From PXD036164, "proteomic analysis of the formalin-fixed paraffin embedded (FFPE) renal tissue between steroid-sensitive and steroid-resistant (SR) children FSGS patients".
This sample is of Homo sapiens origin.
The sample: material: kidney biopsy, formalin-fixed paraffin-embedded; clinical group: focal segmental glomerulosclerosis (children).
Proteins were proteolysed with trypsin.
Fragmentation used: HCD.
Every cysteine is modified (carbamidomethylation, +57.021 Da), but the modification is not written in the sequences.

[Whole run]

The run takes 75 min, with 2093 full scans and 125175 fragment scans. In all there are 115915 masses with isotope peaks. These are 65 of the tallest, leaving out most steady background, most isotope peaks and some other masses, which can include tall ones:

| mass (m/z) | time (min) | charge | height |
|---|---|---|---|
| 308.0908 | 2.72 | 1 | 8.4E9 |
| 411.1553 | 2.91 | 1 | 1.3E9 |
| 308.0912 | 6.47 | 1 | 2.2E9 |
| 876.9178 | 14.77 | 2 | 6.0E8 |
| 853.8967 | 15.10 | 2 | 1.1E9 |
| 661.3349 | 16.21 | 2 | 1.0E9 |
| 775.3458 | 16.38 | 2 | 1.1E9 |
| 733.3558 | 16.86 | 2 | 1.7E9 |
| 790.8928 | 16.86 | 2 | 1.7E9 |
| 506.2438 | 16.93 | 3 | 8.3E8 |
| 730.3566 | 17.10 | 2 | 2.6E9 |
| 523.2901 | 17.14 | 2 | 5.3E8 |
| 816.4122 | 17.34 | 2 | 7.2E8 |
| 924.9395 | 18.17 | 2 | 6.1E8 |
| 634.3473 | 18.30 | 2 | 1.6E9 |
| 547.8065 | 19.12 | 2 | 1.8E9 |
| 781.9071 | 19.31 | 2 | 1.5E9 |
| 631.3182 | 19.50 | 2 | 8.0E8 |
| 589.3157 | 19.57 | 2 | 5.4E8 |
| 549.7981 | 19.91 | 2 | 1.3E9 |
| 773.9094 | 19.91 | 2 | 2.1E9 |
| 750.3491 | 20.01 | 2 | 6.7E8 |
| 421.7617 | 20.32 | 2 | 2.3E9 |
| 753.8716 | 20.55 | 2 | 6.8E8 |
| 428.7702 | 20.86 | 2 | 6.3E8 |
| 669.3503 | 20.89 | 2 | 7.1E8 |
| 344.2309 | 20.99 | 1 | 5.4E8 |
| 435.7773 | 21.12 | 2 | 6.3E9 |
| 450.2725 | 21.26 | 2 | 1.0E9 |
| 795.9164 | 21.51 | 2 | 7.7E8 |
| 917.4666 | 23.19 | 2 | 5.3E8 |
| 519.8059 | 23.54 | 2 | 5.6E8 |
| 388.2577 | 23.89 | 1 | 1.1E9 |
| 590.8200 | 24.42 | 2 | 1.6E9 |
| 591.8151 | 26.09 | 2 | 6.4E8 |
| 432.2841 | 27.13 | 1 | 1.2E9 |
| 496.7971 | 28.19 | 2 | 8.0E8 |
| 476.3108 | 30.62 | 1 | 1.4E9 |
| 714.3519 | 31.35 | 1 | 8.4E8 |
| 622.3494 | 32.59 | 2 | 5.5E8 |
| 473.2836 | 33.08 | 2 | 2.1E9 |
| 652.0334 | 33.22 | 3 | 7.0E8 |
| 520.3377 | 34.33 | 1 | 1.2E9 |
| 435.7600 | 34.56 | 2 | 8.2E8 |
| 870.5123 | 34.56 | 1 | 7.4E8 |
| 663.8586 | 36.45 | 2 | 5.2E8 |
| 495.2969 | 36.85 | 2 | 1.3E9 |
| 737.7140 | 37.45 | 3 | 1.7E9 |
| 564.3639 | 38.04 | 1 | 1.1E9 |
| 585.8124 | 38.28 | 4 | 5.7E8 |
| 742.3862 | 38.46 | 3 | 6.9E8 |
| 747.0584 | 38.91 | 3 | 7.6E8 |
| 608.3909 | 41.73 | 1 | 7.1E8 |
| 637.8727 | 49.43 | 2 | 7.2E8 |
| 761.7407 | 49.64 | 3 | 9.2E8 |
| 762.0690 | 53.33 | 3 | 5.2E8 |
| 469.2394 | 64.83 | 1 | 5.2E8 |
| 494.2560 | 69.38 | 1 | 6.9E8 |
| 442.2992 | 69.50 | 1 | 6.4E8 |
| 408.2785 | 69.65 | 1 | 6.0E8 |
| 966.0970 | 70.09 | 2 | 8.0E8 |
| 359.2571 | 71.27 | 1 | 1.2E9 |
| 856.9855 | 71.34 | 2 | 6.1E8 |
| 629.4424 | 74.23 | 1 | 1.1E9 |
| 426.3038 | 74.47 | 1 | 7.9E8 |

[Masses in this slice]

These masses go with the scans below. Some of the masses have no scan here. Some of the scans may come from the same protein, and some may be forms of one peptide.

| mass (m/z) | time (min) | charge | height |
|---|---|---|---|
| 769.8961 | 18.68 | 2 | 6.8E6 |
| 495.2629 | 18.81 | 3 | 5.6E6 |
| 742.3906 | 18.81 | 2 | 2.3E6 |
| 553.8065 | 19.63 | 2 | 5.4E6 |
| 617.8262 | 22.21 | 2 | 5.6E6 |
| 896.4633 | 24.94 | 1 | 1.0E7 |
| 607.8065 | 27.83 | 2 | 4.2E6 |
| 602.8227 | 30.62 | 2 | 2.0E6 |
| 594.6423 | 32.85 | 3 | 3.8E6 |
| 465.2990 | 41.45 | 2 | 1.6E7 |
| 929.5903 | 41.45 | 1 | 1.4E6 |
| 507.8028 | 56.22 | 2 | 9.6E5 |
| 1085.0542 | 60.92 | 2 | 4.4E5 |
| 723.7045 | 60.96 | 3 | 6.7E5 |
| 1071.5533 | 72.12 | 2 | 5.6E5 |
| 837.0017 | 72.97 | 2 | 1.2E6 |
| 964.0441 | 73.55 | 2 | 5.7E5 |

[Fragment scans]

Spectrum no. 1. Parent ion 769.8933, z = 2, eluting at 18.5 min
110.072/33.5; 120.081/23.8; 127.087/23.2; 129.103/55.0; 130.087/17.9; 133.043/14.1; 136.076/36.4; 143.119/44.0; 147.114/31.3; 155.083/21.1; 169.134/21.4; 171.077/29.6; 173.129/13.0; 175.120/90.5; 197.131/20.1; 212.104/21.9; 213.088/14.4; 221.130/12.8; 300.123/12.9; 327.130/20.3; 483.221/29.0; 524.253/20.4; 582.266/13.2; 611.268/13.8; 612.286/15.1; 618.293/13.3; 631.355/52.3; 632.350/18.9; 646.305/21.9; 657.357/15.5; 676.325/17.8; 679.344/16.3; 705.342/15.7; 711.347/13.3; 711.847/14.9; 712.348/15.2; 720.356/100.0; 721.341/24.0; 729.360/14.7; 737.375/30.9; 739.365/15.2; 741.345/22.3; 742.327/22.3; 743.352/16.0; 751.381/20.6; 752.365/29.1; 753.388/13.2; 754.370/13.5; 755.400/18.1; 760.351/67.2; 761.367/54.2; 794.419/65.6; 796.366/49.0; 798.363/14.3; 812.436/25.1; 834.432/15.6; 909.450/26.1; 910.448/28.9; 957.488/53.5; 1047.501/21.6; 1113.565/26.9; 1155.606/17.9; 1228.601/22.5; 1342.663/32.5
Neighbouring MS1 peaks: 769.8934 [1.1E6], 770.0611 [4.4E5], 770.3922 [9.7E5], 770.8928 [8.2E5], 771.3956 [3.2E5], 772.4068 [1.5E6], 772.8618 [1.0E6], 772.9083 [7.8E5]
Possible sequences:
1. VPNDK[Formyl]YYGAQTVR (prob. 90%)
From: Fumarate hydratase, mitochondrial (FH, P07954)
Peak identities: 720.356 = y12++; 175.120 = y1; 794.419 = y7; 761.367 = p-NH3++; 957.488 = y8; 631.355 = y6; 136.076 = imm. Y; 1342.663 = y11; 483.221 = b8++; 1113.565 = y9; 1228.601 = y10; 169.134 = a2; 327.130 = int(PND); 197.131 = b2; 712.348 = y12-NH3++ 13C; 711.847 = y12-NH3++; 711.347 = y12-H2O++

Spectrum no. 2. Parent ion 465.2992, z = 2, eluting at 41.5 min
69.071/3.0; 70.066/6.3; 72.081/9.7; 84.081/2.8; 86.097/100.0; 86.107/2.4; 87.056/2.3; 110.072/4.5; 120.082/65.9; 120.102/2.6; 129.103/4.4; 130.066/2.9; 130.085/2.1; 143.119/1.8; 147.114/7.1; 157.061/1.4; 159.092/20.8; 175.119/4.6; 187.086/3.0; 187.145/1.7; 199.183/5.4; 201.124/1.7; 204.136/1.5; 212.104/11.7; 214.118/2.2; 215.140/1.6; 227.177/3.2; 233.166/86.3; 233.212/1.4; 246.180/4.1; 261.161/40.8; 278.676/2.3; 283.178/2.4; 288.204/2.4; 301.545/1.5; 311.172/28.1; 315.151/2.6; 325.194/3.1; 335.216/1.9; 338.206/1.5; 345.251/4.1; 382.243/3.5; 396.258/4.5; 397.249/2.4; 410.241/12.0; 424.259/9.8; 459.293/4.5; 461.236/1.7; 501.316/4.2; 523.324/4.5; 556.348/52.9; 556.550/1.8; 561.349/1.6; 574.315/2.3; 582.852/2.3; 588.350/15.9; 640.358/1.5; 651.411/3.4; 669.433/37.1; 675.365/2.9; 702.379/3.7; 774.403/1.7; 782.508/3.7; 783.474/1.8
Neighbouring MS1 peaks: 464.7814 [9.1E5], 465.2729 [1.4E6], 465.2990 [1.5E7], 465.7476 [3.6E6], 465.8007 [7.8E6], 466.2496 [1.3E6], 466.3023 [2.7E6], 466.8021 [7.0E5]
Possible sequences:
1. FIIPNVVK (prob. 99%)
From: L-lactate dehydrogenase A chain (LDHA, P00338)
Peak identities: 86.097 = imm. L/I; 233.166 = a2; 120.082 = imm. F; 556.348 = y5; 261.161 = b2; 669.433 = y6; 311.172 = int(PNV); 410.241 = int(PNVV); 212.104 = int(PN); 424.259 = int(IPNV); 72.081 = imm. V; 147.114 = y1; 70.066 = imm. P; 459.293 = y4; 129.103 = y1-H2O; 345.251 = y3; 246.180 = y2; 782.508 = y7; 227.177 = int(II); 84.081 = imm. K-NH3; 87.056 = imm. N; 278.676 = y5++; 214.118 = int(NV); 130.085 = y1-NH3; 335.216 = y6++; 783.474 = b7

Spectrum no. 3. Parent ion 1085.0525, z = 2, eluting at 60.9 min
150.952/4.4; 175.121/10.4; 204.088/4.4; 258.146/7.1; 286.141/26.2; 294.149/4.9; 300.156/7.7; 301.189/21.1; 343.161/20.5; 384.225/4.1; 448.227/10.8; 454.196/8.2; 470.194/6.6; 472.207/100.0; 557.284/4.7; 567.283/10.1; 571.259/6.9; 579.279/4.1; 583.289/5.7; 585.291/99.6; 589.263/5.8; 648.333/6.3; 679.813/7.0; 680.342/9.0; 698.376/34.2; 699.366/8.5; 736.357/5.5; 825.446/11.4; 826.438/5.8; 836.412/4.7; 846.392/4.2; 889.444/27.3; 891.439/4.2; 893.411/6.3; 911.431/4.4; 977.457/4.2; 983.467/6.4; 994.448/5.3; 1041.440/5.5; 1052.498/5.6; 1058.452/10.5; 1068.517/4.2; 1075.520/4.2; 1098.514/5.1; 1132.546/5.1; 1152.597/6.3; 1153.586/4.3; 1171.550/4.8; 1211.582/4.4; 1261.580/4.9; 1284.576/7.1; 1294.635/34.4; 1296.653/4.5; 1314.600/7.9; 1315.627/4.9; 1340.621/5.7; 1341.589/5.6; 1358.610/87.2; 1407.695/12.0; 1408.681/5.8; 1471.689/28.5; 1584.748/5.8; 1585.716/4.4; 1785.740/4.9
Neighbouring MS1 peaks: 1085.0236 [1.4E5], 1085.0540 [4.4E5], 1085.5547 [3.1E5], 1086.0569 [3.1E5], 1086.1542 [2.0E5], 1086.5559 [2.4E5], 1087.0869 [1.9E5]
Possible sequences:
1. [Formyl]-SGLGELILPENEPGSSIM[Oxidation]PGK (prob. 80%)
2. [Formyl]-SGLGELILPENEPGSSIMP[Oxidation]GK (prob. 5%)
From: Fumarate hydratase, mitochondrial (FH, P07954)
Peak identities, taking the likeliest candidate: 472.207 = b5; 585.291 = b6; 1358.610 = y13; 1294.635 = y13-CH4SO; 698.376 = b7; 1471.689 = y14; 889.444 = y9; 286.141 = b3; 301.189 = y3; 343.161 = b4; 825.446 = y9-CH4SO; 448.227 = y4; 567.283 = b6-H2O; 454.196 = b5-H2O; 300.156 = int(LGE); 258.146 = a3; 679.813 = y13++; 470.194 = int(PENE); 648.333 = y6; 589.263 = int(PGSSIM[Oxidation]); 1340.621 = y13-H2O; 1341.589 = y13-NH3; 736.357 = y14++; 1132.546 = y11; 1261.580 = y12; 384.225 = y4-CH4SO

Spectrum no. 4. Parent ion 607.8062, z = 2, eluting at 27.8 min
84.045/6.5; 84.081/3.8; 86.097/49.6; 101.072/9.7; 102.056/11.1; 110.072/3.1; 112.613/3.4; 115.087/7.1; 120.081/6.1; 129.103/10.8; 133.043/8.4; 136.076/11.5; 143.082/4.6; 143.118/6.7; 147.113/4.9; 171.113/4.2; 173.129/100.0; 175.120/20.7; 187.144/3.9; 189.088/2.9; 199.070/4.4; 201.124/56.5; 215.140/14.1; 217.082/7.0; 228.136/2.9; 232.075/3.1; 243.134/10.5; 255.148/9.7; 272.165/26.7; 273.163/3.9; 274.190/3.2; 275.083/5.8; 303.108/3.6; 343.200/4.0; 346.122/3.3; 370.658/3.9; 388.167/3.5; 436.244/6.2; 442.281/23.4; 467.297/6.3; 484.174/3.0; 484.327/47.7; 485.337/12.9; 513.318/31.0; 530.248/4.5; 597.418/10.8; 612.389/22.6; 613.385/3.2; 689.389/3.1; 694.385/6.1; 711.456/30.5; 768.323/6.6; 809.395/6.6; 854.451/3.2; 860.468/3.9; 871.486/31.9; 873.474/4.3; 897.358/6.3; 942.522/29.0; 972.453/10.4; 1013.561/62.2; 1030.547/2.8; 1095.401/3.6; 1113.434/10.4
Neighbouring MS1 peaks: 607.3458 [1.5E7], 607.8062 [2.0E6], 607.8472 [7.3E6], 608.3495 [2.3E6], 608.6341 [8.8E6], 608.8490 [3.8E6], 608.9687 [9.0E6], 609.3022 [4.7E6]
Possible sequences:
1. IEYDTFGELK (prob. 90%)
From: Fumarate hydratase, mitochondrial (FH, P07954)
Peak identities: 86.097 = imm. L/I; 215.140 = a2; 136.076 = imm. Y; 102.056 = imm. E; 129.103 = y1-H2O; 243.134 = b2; 972.453 = y8; 809.395 = y7; 84.045 = imm. E-H2O; 694.385 = y6; 120.081 = imm. F; 147.113 = y1; 84.081 = imm. K-NH3
Likely co-fragmented peptide: TVAACNLPIVR, 2+, precursor 607.34. Ions: 175.120 = y1; 201.124 = b2; 274.190 = y2; 343.200 = b4; 484.327 = y4; 871.486 = y7; 942.522 = y8; 1013.561 = y9

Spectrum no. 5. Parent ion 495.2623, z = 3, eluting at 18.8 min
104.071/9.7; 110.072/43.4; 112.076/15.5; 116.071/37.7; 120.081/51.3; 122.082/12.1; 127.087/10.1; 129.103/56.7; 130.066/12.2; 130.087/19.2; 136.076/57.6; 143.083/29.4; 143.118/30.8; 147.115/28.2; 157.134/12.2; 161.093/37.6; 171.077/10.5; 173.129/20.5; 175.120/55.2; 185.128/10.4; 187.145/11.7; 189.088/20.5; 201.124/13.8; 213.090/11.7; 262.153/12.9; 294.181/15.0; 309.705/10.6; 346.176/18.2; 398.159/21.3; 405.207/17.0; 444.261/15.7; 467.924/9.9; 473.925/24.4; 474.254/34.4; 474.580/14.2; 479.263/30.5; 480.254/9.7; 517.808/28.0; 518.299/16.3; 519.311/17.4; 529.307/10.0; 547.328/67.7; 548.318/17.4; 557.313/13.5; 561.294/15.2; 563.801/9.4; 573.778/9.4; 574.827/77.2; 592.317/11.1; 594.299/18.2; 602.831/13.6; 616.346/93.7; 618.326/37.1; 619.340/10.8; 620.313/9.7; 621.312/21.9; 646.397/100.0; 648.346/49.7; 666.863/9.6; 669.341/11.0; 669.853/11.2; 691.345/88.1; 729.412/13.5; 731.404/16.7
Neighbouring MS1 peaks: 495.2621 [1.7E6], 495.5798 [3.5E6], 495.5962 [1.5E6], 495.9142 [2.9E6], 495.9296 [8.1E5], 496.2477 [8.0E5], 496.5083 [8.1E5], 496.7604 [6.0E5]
Possible sequences:
1. STM[Oxidation]NFK[Dimethyl]IGGVTER (prob. 85%)
From: Fumarate hydratase, mitochondrial (FH, P07954)
Peak identities: 616.346 = y11-CH4SO++; 574.827 = y10++; 175.120 = y1; 120.081 = imm. F; 648.346 = y11++; 161.093 = a2; 618.326 = y6; 517.808 = y9++; 473.925 = p-CH4SO+++; 189.088 = b2; 405.207 = y3; 731.404 = y7; 444.261 = y8++; 561.294 = y5; 171.077 = b2-H2O

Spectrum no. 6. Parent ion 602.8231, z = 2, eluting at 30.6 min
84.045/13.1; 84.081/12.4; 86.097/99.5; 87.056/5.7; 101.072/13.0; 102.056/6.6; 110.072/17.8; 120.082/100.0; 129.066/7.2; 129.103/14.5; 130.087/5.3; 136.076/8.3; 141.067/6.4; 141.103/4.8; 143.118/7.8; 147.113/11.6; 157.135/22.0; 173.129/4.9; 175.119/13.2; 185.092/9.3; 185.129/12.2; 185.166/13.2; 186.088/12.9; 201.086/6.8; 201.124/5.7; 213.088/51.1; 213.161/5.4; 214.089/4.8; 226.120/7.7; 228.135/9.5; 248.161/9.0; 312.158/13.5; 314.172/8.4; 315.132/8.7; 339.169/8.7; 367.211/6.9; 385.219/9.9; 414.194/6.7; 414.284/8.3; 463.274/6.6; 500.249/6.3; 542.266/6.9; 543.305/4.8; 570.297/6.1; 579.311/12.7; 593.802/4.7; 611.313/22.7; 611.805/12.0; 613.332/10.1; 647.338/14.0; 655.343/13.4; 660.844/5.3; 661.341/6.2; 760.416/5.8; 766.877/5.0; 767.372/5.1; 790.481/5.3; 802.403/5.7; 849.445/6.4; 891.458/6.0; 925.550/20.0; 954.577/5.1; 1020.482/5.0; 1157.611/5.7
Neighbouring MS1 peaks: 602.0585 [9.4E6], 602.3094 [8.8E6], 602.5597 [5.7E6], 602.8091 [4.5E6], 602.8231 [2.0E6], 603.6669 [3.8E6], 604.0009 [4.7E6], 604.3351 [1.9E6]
Possible sequences:
1. AIEMLGGELGSK (prob. 90%)
From: Fumarate hydratase, mitochondrial (FH, P07954)
Peak identities: 86.097 = imm. L/I; 157.135 = a2; 129.103 = y1-H2O; 647.338 = y7; 84.045 = imm. E-H2O; 84.081 = imm. K-NH3; 185.129 = b2; 147.113 = y1; 228.135 = int(LGG); 314.172 = b3; 102.056 = imm. E; 891.458 = y9; 760.416 = y8; 130.087 = y1-NH3
Likely co-fragmented peptide: GGAEVQIFAPDVPQM[Oxidation]HVIDHTK, 4+, precursor 602.06. Ions: 186.088 = b3; 248.161 = y2; 315.132 = b4; 385.219 = y3; 500.249 = y4; 613.332 = y5; 655.343 = b7

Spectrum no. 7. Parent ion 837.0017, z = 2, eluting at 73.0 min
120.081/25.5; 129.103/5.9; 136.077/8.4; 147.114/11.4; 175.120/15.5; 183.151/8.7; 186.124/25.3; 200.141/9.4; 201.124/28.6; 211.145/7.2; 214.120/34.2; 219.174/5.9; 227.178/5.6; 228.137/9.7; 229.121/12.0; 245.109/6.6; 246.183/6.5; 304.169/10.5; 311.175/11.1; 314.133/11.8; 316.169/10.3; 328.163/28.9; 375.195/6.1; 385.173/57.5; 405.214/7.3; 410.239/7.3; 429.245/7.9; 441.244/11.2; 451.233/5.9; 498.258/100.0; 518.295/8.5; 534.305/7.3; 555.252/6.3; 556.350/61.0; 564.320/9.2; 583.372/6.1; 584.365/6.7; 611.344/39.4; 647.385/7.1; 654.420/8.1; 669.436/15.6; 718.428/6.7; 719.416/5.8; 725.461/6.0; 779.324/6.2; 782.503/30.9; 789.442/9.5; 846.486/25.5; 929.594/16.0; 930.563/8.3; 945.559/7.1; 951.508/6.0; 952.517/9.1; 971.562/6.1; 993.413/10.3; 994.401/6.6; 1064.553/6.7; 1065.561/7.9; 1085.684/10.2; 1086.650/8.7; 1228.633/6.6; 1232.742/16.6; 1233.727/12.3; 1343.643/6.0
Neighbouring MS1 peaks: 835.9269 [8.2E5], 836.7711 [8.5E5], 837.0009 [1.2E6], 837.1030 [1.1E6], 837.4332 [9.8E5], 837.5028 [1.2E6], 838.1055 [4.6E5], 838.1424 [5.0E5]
Compared with scan 2, the neutral mass is about 743.41 Da heavier. Shared peaks include scan 2's y1, y2, y5 and y6.
Possible sequences:
1. NVNIFK[Formyl]FIIPNVVK (prob. 90%)
From: L-lactate dehydrogenase A chain (LDHA, P00338)
Peak identities: 556.350 = y5; 214.120 = b2; 328.163 = b3; 120.081 = imm. F; 186.124 = a2; 1232.742 = y10; 929.594 = y8; 669.436 = y6; 147.114 = y1; 441.244 = b4; 311.175 = int(PNV); 1085.684 = y9; 564.320 = int(IFK[Formyl]F); 246.183 = y2; 129.103 = y1-H2O

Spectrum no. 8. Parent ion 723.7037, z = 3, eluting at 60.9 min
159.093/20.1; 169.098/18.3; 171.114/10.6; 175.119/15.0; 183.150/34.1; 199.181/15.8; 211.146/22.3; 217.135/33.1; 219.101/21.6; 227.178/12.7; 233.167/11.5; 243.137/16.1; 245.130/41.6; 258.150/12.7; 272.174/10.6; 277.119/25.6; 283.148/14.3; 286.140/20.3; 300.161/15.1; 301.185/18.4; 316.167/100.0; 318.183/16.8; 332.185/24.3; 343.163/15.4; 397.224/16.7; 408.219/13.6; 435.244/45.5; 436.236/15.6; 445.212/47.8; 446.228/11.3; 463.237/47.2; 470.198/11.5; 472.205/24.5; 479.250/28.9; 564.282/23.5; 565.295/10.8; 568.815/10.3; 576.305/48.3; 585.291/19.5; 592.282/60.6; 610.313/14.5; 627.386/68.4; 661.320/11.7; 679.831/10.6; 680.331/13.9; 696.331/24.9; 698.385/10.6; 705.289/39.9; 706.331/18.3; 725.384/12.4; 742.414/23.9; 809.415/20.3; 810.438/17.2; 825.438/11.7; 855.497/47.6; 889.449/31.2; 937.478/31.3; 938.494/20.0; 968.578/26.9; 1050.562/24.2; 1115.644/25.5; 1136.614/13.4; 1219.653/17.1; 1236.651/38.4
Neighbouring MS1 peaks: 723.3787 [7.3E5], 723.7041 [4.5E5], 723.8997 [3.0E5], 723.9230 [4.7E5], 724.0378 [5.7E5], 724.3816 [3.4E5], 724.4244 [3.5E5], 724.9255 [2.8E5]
Possible sequences:
1. [Formyl]-SGLGELILPENEP[Oxidation]GSSIMPGK (prob. 20%)
2. [Formyl]-SGLGELILPENEPGSSIM[Oxidation]PGK (prob. 10%)
3. [Formyl]-SGLGELILPENEPGSSIMP[Oxidation]GK (prob. 10%)
From: Fumarate hydratase, mitochondrial (FH, P07954), if the peptide is right
Peak identities, taking the likeliest candidate: 889.449 = y9; 472.205 = b5; 286.140 = b3; 585.291 = b6; 301.185 = y3; 343.163 = b4; 258.150 = a3; 698.385 = b7

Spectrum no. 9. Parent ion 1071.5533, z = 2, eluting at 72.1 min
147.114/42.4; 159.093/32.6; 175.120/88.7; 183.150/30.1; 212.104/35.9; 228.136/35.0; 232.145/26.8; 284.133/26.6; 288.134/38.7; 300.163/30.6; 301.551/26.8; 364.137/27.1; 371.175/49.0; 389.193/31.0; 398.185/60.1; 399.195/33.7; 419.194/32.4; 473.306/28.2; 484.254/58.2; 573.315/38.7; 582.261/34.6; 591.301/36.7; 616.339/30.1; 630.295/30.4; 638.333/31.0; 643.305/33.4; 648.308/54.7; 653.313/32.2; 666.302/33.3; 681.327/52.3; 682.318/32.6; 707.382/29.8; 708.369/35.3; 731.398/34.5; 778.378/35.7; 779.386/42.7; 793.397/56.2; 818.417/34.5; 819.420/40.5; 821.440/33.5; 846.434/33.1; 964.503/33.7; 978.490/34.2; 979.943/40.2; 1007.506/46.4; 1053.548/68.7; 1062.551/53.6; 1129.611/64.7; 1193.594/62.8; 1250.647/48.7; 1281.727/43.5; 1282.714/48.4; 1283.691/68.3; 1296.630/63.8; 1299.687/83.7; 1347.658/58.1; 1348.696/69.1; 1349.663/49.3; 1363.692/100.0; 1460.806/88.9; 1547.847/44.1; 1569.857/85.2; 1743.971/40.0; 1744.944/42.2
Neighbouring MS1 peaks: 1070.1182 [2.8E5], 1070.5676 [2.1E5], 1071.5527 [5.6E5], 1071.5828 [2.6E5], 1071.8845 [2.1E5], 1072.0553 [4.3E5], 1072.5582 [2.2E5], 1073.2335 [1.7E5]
Possible sequences:
1. GYTSWAIGLSVADLAE[Methyl]SIM[Oxidation]K (prob. 35%)
From: L-lactate dehydrogenase A chain (LDHA, P00338), if the peptide is right
Peak identities: 1363.692 = y13; 1129.611 = y11-CH4SO; 1193.594 = y11; 1062.551 = p-H2O++; 1007.506 = y9; 1547.847 = y15; 779.386 = b7; 147.114 = y1; 708.369 = y6; 821.440 = y7; 159.093 = imm. W

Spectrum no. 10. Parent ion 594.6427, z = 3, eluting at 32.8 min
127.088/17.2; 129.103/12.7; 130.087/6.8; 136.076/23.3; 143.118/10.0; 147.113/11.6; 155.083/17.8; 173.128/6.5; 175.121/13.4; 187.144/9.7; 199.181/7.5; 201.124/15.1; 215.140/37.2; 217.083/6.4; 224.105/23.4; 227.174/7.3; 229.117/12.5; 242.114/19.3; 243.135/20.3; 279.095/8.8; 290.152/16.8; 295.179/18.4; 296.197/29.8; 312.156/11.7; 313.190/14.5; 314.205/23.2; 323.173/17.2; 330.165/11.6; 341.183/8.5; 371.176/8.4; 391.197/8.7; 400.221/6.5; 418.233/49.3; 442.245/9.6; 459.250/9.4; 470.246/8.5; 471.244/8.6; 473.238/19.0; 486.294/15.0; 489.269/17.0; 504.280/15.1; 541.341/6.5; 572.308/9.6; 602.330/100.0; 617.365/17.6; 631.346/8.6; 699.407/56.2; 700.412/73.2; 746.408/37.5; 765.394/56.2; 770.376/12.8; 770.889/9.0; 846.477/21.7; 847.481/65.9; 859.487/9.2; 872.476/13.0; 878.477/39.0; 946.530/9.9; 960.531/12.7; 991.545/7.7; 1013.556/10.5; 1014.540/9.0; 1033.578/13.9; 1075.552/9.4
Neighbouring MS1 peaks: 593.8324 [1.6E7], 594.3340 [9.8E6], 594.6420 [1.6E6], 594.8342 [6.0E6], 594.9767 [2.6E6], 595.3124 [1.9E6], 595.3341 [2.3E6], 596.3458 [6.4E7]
Possible sequences:
1. IEYDTFGE[Methyl]LKVPNDK (prob. 75%)
2. IEYDTFGELK[Methyl]VPNDK (prob. 10%)
From: Fumarate hydratase, mitochondrial (FH, P07954)
Peak identities, taking the likeliest candidate: 700.412 = y6; 215.140 = a2; 136.076 = imm. Y; 243.135 = b2; 473.238 = y4; 770.376 = y13++; 129.103 = y1-H2O; 147.113 = y1; 1013.556 = y9; 572.308 = y5; 631.346 = y11++; 130.087 = y1-NH3

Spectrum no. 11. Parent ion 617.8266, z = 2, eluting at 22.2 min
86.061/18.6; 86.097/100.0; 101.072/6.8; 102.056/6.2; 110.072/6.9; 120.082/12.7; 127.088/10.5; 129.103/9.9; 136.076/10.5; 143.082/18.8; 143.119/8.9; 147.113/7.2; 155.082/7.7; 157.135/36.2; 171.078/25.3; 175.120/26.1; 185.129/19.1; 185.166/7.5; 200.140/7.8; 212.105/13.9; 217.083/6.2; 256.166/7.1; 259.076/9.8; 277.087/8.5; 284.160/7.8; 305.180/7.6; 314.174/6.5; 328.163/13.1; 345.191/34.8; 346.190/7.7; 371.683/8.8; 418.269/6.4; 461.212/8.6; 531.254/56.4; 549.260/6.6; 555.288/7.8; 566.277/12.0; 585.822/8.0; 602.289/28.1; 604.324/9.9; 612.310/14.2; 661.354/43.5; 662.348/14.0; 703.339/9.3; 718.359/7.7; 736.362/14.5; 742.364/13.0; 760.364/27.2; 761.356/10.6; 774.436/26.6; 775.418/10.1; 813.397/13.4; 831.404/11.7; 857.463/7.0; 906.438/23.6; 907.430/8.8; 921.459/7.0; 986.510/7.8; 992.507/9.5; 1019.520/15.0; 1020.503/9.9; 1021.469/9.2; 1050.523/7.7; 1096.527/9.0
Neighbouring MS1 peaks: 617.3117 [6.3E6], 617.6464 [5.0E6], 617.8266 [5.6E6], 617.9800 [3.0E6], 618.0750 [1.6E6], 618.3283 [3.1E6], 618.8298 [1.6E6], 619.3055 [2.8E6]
Possible sequences:
1. AIEM[Oxidation]LGGELGSK[Methyl] (prob. 25%)
2. AIEM[Oxidation]LGGE[Methyl]LGSK (prob. 10%)
From: Fumarate hydratase, mitochondrial (FH, P07954), if the peptide is right
Peak identities, taking the likeliest candidate: 86.097 = imm. L/I; 661.354 = y7; 157.135 = a2; 774.436 = y8; 185.129 = b2; 604.324 = y6; 143.119 = y1-H2O; 461.212 = b4; 585.822 = p-CH4SO++; 1050.523 = y10; 305.180 = y3; 921.459 = y9; 314.174 = b3; 418.269 = y4; 102.056 = imm. E

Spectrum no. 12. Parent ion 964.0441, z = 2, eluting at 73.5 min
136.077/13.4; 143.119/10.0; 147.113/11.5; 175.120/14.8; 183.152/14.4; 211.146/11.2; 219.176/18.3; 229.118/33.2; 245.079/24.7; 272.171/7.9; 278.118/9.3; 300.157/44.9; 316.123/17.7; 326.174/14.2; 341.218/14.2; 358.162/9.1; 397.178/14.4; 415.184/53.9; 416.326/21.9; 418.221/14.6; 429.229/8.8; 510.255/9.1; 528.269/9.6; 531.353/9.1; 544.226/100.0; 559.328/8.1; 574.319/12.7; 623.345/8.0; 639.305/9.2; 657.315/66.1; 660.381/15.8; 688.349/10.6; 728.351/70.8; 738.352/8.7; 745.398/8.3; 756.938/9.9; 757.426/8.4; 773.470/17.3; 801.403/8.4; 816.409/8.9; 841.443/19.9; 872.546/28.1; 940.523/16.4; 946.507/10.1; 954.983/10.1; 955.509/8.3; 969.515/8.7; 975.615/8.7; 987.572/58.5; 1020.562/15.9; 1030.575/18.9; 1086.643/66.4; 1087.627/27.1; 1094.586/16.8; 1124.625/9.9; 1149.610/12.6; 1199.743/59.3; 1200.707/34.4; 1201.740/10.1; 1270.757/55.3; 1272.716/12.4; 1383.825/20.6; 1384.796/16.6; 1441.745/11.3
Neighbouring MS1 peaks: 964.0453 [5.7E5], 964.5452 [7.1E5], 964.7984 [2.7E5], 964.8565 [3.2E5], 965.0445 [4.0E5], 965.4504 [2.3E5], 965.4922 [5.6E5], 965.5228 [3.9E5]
Possible sequences:
1. DLADELALVDVIEDK[Dimethyl]LK (prob. 85%)
From: L-lactate dehydrogenase A chain (LDHA, P00338)
Peak identities: 544.226 = b5; 728.351 = b7; 1086.643 = y9; 657.315 = b6; 1199.743 = y10; 987.572 = y8; 1270.757 = y11; 415.184 = b4; 300.157 = b3; 229.118 = b2; 872.546 = y7; 245.079 = int(DE); 416.326 = y3; 1383.825 = y12; 841.443 = b8; 773.470 = y6; 660.381 = y5; 397.178 = b4-H2O; 147.113 = y1; 756.938 = y13++; 639.305 = b6-H2O; 531.353 = y4; 358.162 = int(DEL); 955.509 = p-NH3++

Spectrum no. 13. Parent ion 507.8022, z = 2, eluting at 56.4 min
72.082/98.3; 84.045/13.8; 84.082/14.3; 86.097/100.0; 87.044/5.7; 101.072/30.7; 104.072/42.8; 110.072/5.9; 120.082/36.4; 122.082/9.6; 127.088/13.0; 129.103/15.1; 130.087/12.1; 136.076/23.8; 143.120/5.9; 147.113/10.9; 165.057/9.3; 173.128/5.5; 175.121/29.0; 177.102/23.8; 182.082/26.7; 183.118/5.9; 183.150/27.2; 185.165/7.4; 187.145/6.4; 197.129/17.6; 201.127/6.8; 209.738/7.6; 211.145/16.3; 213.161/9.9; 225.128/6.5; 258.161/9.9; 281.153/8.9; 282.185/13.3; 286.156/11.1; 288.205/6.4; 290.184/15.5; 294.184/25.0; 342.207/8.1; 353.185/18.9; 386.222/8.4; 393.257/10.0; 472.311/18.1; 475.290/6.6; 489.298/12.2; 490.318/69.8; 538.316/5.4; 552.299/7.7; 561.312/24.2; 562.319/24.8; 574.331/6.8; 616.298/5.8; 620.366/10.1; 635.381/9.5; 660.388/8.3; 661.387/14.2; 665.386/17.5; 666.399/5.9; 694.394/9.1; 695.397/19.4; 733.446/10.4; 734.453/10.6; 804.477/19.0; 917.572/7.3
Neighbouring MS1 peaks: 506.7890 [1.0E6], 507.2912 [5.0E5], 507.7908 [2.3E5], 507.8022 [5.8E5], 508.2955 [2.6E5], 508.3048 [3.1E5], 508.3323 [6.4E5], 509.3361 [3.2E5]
Possible sequences:
1. VLEVPPVVY (prob. 85%)
From: Cytosolic acyl coenzyme A thioester hydrolase (ACOT7, O00154)
Peak identities: 86.097 = imm. L/I; 72.082 = imm. V; 182.082 = y1; 294.184 = int(VPP); 136.076 = imm. Y; 84.045 = imm. E-H2O; 734.453 = b7; 393.257 = int(VPPV); 213.161 = b2; 635.381 = b6; 281.153 = y2; 342.207 = b3; 185.165 = a2; 574.331 = y5; 538.316 = b5

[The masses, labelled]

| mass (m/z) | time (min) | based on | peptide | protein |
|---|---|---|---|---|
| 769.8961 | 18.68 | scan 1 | VPNDK[Formyl]YYGAQTVR | FH |
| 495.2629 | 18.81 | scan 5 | STM[Oxidation]NFK[Dimethyl]IGGVTER | FH |
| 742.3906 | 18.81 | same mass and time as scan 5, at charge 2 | STM[Oxidation]NFK[Dimethyl]IGGVTER | FH |
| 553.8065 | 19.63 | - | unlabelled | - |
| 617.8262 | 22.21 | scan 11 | AIEM[Oxidation]LGGELGSK[Methyl] (only a guess) | FH, if the peptide is right |
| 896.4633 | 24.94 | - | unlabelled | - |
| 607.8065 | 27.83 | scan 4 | IEYDTFGELK | FH |
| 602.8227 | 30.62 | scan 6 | AIEMLGGELGSK | FH |
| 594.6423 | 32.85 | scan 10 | IEYDTFGE[Methyl]LKVPNDK (site uncertain) | FH |
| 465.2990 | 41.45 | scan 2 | FIIPNVVK | LDHA |
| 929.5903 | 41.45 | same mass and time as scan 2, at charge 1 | FIIPNVVK | LDHA |
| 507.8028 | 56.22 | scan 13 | VLEVPPVVY | ACOT7 |
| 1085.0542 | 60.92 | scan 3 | [Formyl]-SGLGELILPENEPGSSIM[Oxidation]PGK (site uncertain) | FH |
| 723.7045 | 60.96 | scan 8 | [Formyl]-SGLGELILPENEP[Oxidation]GSSIMPGK (only a guess) | FH, if the peptide is right |
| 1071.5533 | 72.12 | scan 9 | GYTSWAIGLSVADLAE[Methyl]SIM[Oxidation]K (only a guess) | LDHA, if the peptide is right |
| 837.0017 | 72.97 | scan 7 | NVNIFK[Formyl]FIIPNVVK | LDHA |
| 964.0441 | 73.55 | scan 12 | DLADELALVDVIEDK[Dimethyl]LK | LDHA |

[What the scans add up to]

- Scans 1, 3, 4, 5, 6 and 10: 6 peptides of Fumarate hydratase, mitochondrial (FH, P07954). These scans cover residues 52-87, 161-172 and 351-371 of its 510 residues. Scans 8 and 11 may belong here too.
- Scans 2, 7 and 12: 3 peptides of L-lactate dehydrogenase A chain (LDHA, P00338). These scans cover residues 43-59 and 113-126 of its 332 residues. Scan 9 may belong here too.